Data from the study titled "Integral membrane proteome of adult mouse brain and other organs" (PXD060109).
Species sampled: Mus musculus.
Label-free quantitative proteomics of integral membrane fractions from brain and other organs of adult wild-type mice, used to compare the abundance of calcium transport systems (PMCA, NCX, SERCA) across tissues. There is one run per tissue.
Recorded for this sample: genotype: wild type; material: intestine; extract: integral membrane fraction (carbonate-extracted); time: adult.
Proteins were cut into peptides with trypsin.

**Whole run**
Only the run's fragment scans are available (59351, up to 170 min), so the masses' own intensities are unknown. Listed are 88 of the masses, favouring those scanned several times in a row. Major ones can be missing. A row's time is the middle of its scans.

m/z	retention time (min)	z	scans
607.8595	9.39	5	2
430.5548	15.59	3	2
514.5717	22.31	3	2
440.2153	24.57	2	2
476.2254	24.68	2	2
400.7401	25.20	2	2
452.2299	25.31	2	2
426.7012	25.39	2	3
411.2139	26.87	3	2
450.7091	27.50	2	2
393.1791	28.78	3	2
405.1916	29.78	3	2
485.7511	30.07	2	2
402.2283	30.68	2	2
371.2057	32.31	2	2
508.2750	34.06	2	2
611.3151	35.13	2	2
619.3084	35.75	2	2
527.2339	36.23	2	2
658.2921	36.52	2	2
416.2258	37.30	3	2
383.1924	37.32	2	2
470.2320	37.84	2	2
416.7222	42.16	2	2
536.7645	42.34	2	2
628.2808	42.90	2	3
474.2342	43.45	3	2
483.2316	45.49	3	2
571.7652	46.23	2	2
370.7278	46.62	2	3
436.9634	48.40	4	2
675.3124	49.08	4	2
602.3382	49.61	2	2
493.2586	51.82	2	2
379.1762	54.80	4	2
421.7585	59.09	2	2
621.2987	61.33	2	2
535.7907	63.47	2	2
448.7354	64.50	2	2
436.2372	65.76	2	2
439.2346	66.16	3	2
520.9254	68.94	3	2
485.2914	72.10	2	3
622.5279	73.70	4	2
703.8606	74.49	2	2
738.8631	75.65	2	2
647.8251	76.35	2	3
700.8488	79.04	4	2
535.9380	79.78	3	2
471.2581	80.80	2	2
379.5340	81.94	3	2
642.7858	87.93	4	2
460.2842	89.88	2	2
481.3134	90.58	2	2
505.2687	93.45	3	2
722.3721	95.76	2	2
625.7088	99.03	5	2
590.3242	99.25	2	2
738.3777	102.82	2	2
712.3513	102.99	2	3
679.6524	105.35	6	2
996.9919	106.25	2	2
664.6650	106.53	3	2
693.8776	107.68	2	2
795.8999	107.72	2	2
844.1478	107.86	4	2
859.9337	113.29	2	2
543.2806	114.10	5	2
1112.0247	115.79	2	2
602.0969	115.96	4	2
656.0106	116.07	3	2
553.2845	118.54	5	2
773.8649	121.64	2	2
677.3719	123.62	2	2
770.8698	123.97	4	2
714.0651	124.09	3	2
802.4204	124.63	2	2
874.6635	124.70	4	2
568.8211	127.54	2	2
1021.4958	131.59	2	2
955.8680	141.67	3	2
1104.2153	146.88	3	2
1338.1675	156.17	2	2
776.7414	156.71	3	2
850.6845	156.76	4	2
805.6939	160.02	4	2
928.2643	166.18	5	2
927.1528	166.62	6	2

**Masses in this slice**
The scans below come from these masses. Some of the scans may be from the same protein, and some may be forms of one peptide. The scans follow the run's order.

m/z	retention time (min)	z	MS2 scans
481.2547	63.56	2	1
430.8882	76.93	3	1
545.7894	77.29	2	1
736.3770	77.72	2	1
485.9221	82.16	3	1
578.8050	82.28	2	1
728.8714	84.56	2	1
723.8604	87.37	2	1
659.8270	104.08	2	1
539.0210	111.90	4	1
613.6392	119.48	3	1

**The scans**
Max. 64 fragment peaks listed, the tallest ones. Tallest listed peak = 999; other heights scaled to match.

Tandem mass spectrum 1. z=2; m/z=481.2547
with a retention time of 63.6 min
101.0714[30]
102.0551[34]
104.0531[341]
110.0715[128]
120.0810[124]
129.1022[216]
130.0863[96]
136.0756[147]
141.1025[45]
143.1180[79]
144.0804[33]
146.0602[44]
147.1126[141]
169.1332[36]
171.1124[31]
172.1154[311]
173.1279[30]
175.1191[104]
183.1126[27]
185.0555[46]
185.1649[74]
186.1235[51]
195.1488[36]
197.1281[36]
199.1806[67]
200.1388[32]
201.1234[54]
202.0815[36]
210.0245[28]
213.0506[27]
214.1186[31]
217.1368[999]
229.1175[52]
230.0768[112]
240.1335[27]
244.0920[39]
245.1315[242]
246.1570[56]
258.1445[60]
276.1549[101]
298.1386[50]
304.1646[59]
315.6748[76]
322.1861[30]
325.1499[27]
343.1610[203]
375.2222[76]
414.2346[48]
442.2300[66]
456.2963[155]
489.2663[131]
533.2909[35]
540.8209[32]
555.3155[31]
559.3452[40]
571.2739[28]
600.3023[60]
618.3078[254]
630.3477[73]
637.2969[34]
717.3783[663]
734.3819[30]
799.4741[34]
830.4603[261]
Candidates, best first:
* MLVENVEK	99%
Assignments: 217.1368 is a(2); 717.3783 is y(6); 104.0531 is immonium M; 830.4603 is y(7); 618.3078 is y(5); 245.1315 is b(2); 129.1022 is y(1)-H2O; 343.1610 is int(VEN); 147.1126 is y(1); 489.2663 is y(4); 276.1549 is y(2); 130.0863 is y(1)-NH3; 375.2222 is y(3); 442.2300 is int(VENV); 258.1445 is y(2)-H2O; 600.3023 is y(5)-H2O; 201.1234 is int(VE-CO); 229.1175 is int(VE); 186.1235 is int(NV-CO); 244.0920 is int(EN); 102.0551 is immonium E; 214.1186 is int(NV); 325.1499 is int(VEN-H2O)

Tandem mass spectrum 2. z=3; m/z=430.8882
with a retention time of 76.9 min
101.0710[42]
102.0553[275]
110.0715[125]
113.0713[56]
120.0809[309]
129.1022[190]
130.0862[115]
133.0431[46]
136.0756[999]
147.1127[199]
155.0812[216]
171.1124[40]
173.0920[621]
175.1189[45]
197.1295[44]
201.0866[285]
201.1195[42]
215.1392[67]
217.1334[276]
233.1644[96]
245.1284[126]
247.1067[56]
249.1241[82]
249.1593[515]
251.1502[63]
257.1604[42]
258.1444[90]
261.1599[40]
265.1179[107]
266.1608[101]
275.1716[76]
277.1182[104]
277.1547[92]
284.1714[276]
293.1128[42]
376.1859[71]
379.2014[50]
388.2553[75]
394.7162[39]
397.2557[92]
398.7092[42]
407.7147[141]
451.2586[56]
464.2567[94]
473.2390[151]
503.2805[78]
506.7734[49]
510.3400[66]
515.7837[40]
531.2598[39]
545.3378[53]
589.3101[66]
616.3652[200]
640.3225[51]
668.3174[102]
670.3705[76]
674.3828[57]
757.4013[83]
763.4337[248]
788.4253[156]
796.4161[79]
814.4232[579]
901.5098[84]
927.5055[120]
Candidates, best first:
* AEYLGSC(+57.02)LLHK	99%
Assignments: 136.0756 is immonium Y; 173.0920 is a(2); 814.4232 is y(7); 249.1593 is int(YL-CO); 201.0866 is b(2); 284.1714 is y(2); 102.0553 is immonium E; 147.1127 is y(1); 129.1022 is y(1)-H2O; 407.7147 is y(7)^2; 110.0715 is immonium H; 927.5055 is y(8); 130.0862 is y(1)-NH3; 265.1179 is int(EY-CO); 266.1608 is y(2)-H2O; 464.2567 is y(8)^2; 277.1547 is int(YL); 397.2557 is y(3); 258.1444 is int(LGS); 757.4013 is y(6); 796.4161 is y(7)-H2O; 670.3705 is y(5); 510.3400 is y(4); 251.1502 is int(LH); 379.2014 is y(6)^2; 133.0431 is immonium C(cam); 293.1128 is int(EY); 398.7092 is y(7)-H2O^2; 171.1124 is int(LG)
Likely also present: IFEINEERLK, charge 3, m/z 430.91; its peaks: 261.1599 is b(2); 545.3378 is y(4); 674.3828 is y(5); 788.4253 is y(6); 901.5098 is y(7)

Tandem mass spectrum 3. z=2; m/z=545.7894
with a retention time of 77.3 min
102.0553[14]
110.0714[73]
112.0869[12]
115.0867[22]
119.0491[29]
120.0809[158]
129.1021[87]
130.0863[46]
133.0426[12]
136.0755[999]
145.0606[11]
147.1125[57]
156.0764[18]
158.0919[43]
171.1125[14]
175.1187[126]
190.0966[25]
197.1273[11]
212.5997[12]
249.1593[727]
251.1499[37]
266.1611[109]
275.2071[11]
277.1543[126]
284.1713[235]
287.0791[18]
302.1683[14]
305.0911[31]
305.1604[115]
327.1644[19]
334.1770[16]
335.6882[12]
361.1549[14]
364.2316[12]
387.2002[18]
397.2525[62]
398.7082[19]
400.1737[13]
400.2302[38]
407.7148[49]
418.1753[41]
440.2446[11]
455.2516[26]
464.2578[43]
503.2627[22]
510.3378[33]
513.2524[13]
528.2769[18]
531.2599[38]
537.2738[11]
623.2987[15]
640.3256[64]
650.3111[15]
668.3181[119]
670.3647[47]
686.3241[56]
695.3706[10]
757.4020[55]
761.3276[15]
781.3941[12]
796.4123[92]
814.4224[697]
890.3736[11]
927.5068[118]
Against scan 2, the neutral mass is about 200.08 Da lighter. The peaks in common include scan 2's y(3), y(4), y(5), y(6), y(7), y(7)^2, y(8) and y(8)^2.
Candidates, best first:
* YLGSC(+57.02)LLHK	99%
Assignments: 136.0755 is immonium Y; 249.1593 is a(2); 814.4224 is y(7); 284.1713 is y(2); 277.1543 is b(2); 927.5068 is y(8); 266.1611 is y(2)-H2O; 796.4123 is y(7)-H2O; 129.1021 is y(1)-H2O; 110.0714 is immonium H; 397.2525 is y(3); 147.1125 is y(1); 757.4020 is y(6); 407.7148 is y(7)^2; 670.3647 is y(5); 130.0863 is y(1)-NH3; 464.2578 is y(8)^2; 418.1753 is int(LGSC(+57.02)); 251.1499 is int(LH); 510.3378 is y(4); 305.0911 is int(GSC(+57.02)); 455.2516 is y(8)-H2O^2; 398.7082 is y(7)-H2O^2; 287.0791 is int(GSC(+57.02)-H2O); 334.1770 is b(3); 361.1549 is int(SC(+57.02)L); 171.1125 is int(LG); 364.2316 is int(LLH); 335.6882 is y(5)^2; 133.0426 is immonium C(cam); 145.0606 is int(GS); 537.2738 is precursor-NH3^2

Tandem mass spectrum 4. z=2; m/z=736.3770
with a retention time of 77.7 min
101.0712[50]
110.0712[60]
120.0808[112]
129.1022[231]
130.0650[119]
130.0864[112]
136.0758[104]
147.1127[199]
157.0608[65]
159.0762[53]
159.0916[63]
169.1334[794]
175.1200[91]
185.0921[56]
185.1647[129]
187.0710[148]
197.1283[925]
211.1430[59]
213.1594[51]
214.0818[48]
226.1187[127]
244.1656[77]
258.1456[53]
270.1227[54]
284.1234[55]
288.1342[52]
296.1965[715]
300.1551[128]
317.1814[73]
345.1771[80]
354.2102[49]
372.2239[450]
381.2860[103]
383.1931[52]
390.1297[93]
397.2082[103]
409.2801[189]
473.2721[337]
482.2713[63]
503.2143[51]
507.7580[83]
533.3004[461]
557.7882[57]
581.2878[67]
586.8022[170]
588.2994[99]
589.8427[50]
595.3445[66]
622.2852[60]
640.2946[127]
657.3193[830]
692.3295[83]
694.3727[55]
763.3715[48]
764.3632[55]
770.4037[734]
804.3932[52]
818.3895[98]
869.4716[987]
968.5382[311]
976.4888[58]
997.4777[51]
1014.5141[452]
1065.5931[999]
Candidates, best first: unassigned

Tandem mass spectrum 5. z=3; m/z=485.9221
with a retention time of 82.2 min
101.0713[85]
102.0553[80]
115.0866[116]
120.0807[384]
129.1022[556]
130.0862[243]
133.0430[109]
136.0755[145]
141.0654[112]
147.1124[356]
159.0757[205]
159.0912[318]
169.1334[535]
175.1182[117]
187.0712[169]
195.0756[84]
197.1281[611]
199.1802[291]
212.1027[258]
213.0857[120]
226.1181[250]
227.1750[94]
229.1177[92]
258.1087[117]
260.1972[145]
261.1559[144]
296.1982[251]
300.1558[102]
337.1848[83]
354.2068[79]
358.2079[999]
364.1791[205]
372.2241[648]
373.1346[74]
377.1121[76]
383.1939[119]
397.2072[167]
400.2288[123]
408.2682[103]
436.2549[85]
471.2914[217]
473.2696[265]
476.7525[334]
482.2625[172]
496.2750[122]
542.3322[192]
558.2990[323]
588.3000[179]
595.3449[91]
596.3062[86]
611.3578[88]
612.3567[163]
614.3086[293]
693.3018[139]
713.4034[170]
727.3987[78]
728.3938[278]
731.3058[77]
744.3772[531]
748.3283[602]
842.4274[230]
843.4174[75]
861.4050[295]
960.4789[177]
Candidates, best first:
* ADIPVVIC(+57.02)DTPQK	99%
Assignments: 372.2241 is y(3); 748.3283 is y(6); 129.1022 is y(1)-H2O; 147.1124 is y(1); 861.4050 is y(7); 473.2696 is y(4); 296.1982 is int(PVV); 130.0862 is y(1)-NH3; 159.0757 is a(2); 588.3000 is y(5); 960.4789 is y(8); 187.0712 is b(2); 397.2072 is b(4); 496.2750 is b(5); 133.0430 is immonium C(cam); 300.1558 is b(3); 595.3449 is b(6); 101.0713 is immonium Q; 731.3058 is y(6)-NH3; 377.1121 is int(C(+57.02)DT)
Likely also present: KLQDEIDAALPNK, charge 3, m/z 485.60; its peaks: 261.1559 is y(2); 358.2079 is y(3); 471.2914 is y(4); 542.3322 is y(5); 614.3086 is b(5); 727.3987 is b(6); 728.3938 is y(7); 842.4274 is b(7)

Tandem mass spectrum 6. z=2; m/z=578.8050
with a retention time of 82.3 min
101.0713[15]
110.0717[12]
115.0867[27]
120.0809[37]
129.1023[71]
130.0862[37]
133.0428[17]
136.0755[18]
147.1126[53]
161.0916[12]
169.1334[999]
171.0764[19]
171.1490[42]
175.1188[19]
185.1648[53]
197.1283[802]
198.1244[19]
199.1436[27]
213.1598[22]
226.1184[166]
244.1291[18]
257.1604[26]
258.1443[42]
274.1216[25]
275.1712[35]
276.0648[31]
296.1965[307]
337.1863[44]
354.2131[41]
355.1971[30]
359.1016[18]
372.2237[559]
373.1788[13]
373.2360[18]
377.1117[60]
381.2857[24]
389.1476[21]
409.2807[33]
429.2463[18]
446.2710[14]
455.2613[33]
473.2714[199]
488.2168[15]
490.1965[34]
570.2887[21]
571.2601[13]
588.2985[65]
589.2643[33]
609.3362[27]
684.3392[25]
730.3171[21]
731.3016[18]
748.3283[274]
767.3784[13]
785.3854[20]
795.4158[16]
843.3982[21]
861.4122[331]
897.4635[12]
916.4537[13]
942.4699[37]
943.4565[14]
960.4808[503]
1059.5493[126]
Against scan 5, the neutral mass is about 299.15 Da lighter. Shared peaks include scan 5's y(1), y(3), y(4), y(5), y(6), y(7) and y(8). Shifted by that mass: scan 5's b(5) to 197.1283 (b(2) here), b(6) to 296.1965 (b(3) here).
Candidates, best first:
* PVVIC(+57.02)DTPQK	99%
Assignments: 169.1334 is a(2); 197.1283 is b(2); 372.2237 is y(3); 960.4808 is y(8); 861.4122 is y(7); 296.1965 is b(3); 748.3283 is y(6); 473.2714 is y(4); 226.1184 is int(PQ); 1059.5493 is y(9); 129.1023 is y(1)-H2O; 588.2985 is y(5); 377.1117 is int(C(+57.02)DT); 185.1648 is int(VI-CO); 147.1126 is y(1); 258.1443 is y(2)-NH3; 171.1490 is int(VV-CO); 354.2131 is y(3)-H2O; 942.4699 is y(8)-H2O; 130.0862 is y(1)-NH3; 275.1712 is y(2); 490.1965 is int(IC(+57.02)DT); 409.2807 is b(4); 455.2613 is y(4)-H2O; 276.0648 is int(C(+57.02)D); 355.1971 is y(3)-NH3; 199.1436 is int(VV); 257.1604 is y(2)-H2O; 274.1216 is int(IC(+57.02)); 684.3392 is b(6); 381.2857 is a(4); 213.1598 is int(VI); 389.1476 is int(IC(+57.02)D); 570.2887 is precursor-NH3^2; 730.3171 is y(6)-H2O; 843.3982 is y(7)-H2O; 785.3854 is b(7); 198.1244 is int(PQ-CO); 359.1016 is int(C(+57.02)DT-H2O); 731.3016 is y(6)-NH3; 133.0428 is immonium C(cam); 101.0713 is immonium Q; 488.2168 is int(VIC(+57.02)D); 943.4565 is y(8)-NH3; 767.3784 is b(7)-H2O

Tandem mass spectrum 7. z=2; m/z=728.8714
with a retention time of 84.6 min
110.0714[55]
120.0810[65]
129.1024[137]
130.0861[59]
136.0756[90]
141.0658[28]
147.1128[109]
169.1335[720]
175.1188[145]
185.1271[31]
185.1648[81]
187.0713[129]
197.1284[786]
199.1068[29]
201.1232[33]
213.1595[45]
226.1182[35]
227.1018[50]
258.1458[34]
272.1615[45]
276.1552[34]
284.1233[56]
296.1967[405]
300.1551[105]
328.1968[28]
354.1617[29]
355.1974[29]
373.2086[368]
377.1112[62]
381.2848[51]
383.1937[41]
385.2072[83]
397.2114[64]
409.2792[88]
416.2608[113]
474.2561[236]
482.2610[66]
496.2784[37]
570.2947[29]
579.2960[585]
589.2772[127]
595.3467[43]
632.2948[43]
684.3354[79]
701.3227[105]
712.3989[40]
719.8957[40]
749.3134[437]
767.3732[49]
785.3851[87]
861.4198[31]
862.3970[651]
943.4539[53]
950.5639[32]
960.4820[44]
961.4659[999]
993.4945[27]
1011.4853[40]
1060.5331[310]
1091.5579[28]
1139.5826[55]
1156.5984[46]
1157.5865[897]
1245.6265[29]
Against scan 5, the neutral mass is about 0.98 Da heavier. Recurring here: scan 5's b(2), b(3), b(4), b(5), b(6) and y(1). Moved by the same mass: that scan's y(3) to 373.2086, y(4) to 474.2561, y(5) to 589.2772, y(6) to 749.3134, y(7) to 862.3970.
Candidates, best first:
* ADIPVVIC(+57.02)DTPQ(+0.98)K	99%
Assignments: 961.4659 is y(8); 1157.5865 is y(10); 197.1284 is int(PV); 169.1335 is int(PV-CO); 862.3970 is y(7); 579.2960 is y(10)^2; 749.3134 is y(6); 296.1967 is int(PVV); 373.2086 is y(3); 1060.5331 is y(9); 474.2561 is y(4); 129.1024 is y(1)-H2O; 187.0713 is b(2); 589.2772 is y(5); 147.1128 is y(1); 300.1551 is b(3); 409.2792 is int(IPVV); 185.1648 is int(VI-CO); 684.3354 is int(PVVIC(+57.02)D); 397.2114 is b(4); 377.1112 is int(C(+57.02)DT); 130.0861 is y(1)-NH3; 1139.5826 is y(10)-H2O; 943.4539 is y(8)-H2O; 227.1018 is int(PQ(+0.98)); 272.1615 is a(3); 213.1595 is int(VI); 595.3467 is b(6); 496.2784 is b(5); 276.1552 is y(2); 258.1458 is y(2)-H2O; 355.1974 is y(3)-H2O; 199.1068 is int(TP); 570.2947 is y(10)-H2O^2

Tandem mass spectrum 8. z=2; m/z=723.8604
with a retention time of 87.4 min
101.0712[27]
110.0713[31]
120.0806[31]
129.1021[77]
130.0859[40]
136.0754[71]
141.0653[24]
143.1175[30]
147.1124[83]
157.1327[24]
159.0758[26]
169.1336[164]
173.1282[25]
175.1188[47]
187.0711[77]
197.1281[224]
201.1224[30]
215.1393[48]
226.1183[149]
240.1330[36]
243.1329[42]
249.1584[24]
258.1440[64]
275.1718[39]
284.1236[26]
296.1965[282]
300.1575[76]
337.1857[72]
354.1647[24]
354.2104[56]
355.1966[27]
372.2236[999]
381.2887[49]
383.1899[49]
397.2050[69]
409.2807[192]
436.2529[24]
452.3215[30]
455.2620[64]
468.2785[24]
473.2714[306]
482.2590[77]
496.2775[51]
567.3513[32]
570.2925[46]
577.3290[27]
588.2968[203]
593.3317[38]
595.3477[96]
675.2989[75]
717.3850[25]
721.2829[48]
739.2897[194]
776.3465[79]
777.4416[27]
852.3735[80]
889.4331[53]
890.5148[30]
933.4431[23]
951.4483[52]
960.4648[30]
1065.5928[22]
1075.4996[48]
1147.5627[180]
Against scan 5, the neutral mass is about 9.04 Da lighter. Shared peaks include that scan's b(3), b(4), b(5), b(6), y(1), y(3), y(4) and y(5). Moved by the same mass: scan 5's y(6) to 739.2897, y(7) to 852.3735, y(8) to 951.4483.
Candidates, best first:
* ADIPVVIC(+47.98)DTPQK	90%
Assignments: 372.2236 is y(3); 473.2714 is y(4); 296.1965 is int(PVV); 197.1281 is int(PV); 588.2968 is y(5); 739.2897 is y(6); 409.2807 is int(IPVV); 1147.5627 is y(10); 169.1336 is int(PV-CO); 226.1183 is int(PQ); 595.3477 is b(6); 147.1124 is y(1); 852.3735 is y(7); 129.1021 is y(1)-H2O; 187.0711 is b(2); 300.1575 is b(3); 675.2989 is int(PVVIC(+47.98)D); 397.2050 is b(4); 455.2620 is y(4)-H2O; 258.1440 is y(2)-NH3; 354.2104 is y(3)-H2O; 951.4483 is y(8); 496.2775 is b(5); 1075.4996 is b(10); 721.2829 is y(6)-H2O; 570.2925 is y(5)-H2O; 130.0859 is y(1)-NH3; 275.1718 is y(2); 567.3513 is a(6); 355.1966 is y(3)-NH3; 101.0712 is immonium Q; 577.3290 is b(6)-H2O; 159.0758 is a(2); 468.2785 is a(5); 933.4431 is y(8)-H2O

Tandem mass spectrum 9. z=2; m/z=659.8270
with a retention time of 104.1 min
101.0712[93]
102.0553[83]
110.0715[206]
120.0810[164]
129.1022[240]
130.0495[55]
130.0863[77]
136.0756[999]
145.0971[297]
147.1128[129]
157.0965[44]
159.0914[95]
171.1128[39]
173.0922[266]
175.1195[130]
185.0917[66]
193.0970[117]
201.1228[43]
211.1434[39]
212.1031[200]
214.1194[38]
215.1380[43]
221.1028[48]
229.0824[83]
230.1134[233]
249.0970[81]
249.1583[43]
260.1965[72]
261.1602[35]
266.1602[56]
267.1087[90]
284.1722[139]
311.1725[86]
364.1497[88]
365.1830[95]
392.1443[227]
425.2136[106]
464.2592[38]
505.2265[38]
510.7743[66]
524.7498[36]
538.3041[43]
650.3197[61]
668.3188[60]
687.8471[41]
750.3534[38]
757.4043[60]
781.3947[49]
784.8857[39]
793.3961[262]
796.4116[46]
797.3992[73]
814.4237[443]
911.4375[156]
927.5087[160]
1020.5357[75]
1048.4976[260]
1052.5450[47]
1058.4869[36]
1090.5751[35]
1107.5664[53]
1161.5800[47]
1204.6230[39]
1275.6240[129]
Against scan 2, the neutral mass is about 28.00 Da heavier. Recurring here: that scan's y(1), y(2), y(6), y(7), y(8) and y(8)^2. Shifted by that mass: that scan's b(2) to 229.0824.
Candidates, best first:
* (+27.99)-AEYLGSC(+57.02)LLHK	90%
Assignments: 136.0756 is immonium Y; 814.4237 is y(7); 129.1022 is y(1)-H2O; 392.1443 is b(3); 110.0715 is immonium H; 927.5087 is y(8); 284.1722 is y(2); 147.1128 is y(1); 364.1497 is a(3); 229.0824 is b(2); 102.0553 is immonium E; 130.0863 is y(1)-NH3; 797.3992 is y(7)-NH3; 757.4043 is y(6); 266.1602 is y(2)-H2O; 796.4116 is y(7)-H2O; 505.2265 is b(4); 464.2592 is y(8)^2; 1090.5751 is y(9)

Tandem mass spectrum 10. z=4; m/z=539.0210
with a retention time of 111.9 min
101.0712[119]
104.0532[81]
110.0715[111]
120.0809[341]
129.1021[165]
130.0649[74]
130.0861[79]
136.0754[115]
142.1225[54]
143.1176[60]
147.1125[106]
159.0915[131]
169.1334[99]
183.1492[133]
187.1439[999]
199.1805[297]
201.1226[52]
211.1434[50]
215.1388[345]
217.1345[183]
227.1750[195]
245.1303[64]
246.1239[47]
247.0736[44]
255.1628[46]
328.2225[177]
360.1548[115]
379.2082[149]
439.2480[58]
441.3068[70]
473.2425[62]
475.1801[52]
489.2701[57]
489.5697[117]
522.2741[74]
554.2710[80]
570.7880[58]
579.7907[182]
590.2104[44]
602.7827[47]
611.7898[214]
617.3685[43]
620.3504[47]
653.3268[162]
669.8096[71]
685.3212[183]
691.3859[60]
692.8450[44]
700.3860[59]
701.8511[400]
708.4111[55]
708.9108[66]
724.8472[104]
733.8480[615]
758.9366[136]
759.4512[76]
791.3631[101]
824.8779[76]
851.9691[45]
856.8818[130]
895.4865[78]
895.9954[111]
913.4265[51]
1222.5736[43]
Candidates, best first:
* TIILMDPFDDDLM(+15.99)KRGEK	99%
Assignments: 187.1439 is a(2); 733.8480 is y(12)^2; 701.8511 is y(12)-CH4SO^2; 215.1388 is b(2); 120.0809 is immonium F; 199.1805 is int(II-CO); 611.7898 is y(10)^2; 227.1750 is int(II); 685.3212 is y(11)^2; 217.1345 is int(LM-CO); 579.7907 is y(10)-CH4SO^2; 328.2225 is b(3); 129.1021 is y(1)-H2O; 653.3268 is y(11)-CH4SO^2; 856.8818 is y(14)^2; 489.5697 is y(12)^3; 360.1548 is int(DPF); 147.1125 is y(1); 724.8472 is y(12)-H2O^2; 791.3631 is y(13)^2; 104.0532 is immonium M; 554.2710 is y(9)^2; 130.0861 is y(1)-NH3; 824.8779 is y(14)-CH4SO^2; 522.2741 is y(9)-CH4SO^2; 441.3068 is b(4); 245.1303 is int(LM); 473.2425 is int(ILMD); 439.2480 is y(7)^2; 489.2701 is y(4); 475.1801 is int(DPFD); 913.4265 is y(15)^2; 602.7827 is y(10)-H2O^2; 247.0736 is int(MD); 590.2104 is int(PFDDD); 617.3685 is y(5); 1222.5736 is y(10)

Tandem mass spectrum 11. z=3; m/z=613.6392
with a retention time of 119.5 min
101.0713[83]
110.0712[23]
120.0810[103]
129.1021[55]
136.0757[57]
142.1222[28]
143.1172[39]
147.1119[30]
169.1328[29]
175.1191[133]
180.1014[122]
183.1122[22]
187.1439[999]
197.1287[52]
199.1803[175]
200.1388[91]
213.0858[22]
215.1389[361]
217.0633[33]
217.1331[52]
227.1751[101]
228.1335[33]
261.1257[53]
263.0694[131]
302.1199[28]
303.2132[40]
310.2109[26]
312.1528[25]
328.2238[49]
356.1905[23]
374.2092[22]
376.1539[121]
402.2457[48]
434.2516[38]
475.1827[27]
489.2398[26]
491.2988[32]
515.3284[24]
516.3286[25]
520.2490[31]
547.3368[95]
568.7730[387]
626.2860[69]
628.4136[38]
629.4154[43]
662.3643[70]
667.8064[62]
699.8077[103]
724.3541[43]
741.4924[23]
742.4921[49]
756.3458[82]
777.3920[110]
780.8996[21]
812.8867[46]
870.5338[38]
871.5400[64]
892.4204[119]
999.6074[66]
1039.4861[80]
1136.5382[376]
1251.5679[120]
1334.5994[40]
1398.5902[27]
Compared with scan 10, the neutral mass is about 314.16 Da lighter. Shared peaks include that scan's b(2) and b(3). Shifted by that mass, divided by the ion's charge: scan 10's y(5) to 303.2132 (y(2) here), y(14)^2 to 699.8077 (y(11)^2 here), y(15)^2 to 756.3458 (y(12)^2 here).
Candidates, best first:
* TIILM(+15.99)DPFDDDLMKR	99%
Assignments: 187.1439 is a(2); 568.7730 is y(9)^2; 1136.5382 is y(9); 215.1389 is b(2); 199.1803 is int(II-CO); 175.1191 is y(1); 263.0694 is int(M(+15.99)D); 376.1539 is int(LM(+15.99)D); 1251.5679 is y(10); 892.4204 is y(7); 777.3920 is y(6); 699.8077 is y(11)^2; 120.0810 is immonium F; 227.1751 is int(II); 547.3368 is y(4); 756.3458 is y(12)^2; 1039.4861 is y(8); 662.3643 is y(5); 626.2860 is y(10)^2; 667.8064 is y(11)-CH4SO^2; 261.1257 is int(LM(+15.99)); 197.1287 is b(2)-H2O; 328.2238 is b(3); 812.8867 is y(13)^2; 1334.5994 is y(11)-CH4SO; 303.2132 is y(2); 434.2516 is y(3); 520.2490 is y(8)^2; 475.1827 is int(DPFD); 1398.5902 is y(11); 310.2109 is b(3)-H2O; 489.2398 is int(ILM(+15.99)D); 213.0858 is int(DP); 374.2092 is int(ILM(+15.99))
Likely also present: NLQEILIGAVR, charge 2, m/z 613.37; its peaks: 228.1335 is b(2); 356.1905 is b(3); 402.2457 is y(4); 515.3284 is y(5); 628.4136 is y(6); 741.4924 is y(7); 870.5338 is y(8)

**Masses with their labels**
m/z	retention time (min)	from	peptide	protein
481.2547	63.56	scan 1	MLVENVEK	Acsl5
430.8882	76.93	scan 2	AEYLGSC(+57.02)LLHK	Acsl5
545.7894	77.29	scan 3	YLGSC(+57.02)LLHK	Acsl5
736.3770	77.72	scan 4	unlabelled	-
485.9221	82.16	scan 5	ADIPVVIC(+57.02)DTPQK	Acsl5
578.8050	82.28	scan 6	PVVIC(+57.02)DTPQK	Acsl5
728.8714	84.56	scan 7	ADIPVVIC(+57.02)DTPQ(+0.98)K	Acsl5
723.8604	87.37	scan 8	ADIPVVIC(+47.98)DTPQK	Acsl5
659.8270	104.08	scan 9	(+27.99)-AEYLGSC(+57.02)LLHK	Acsl5
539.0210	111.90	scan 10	TIILMDPFDDDLM(+15.99)KRGEK	Acsl5
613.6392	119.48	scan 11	TIILM(+15.99)DPFDDDLMKR	Acsl5

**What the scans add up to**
- Scans 1, 2, 3, 5, 6, 7, 8, 9, 10 and 11: 7 peptides of Long-chain-fatty-acid--CoA ligase 5 (Acsl5, Q8JZR0). These scans cover residues 115-125, 178-190, 193-200 and 208-225 of its 683 residues.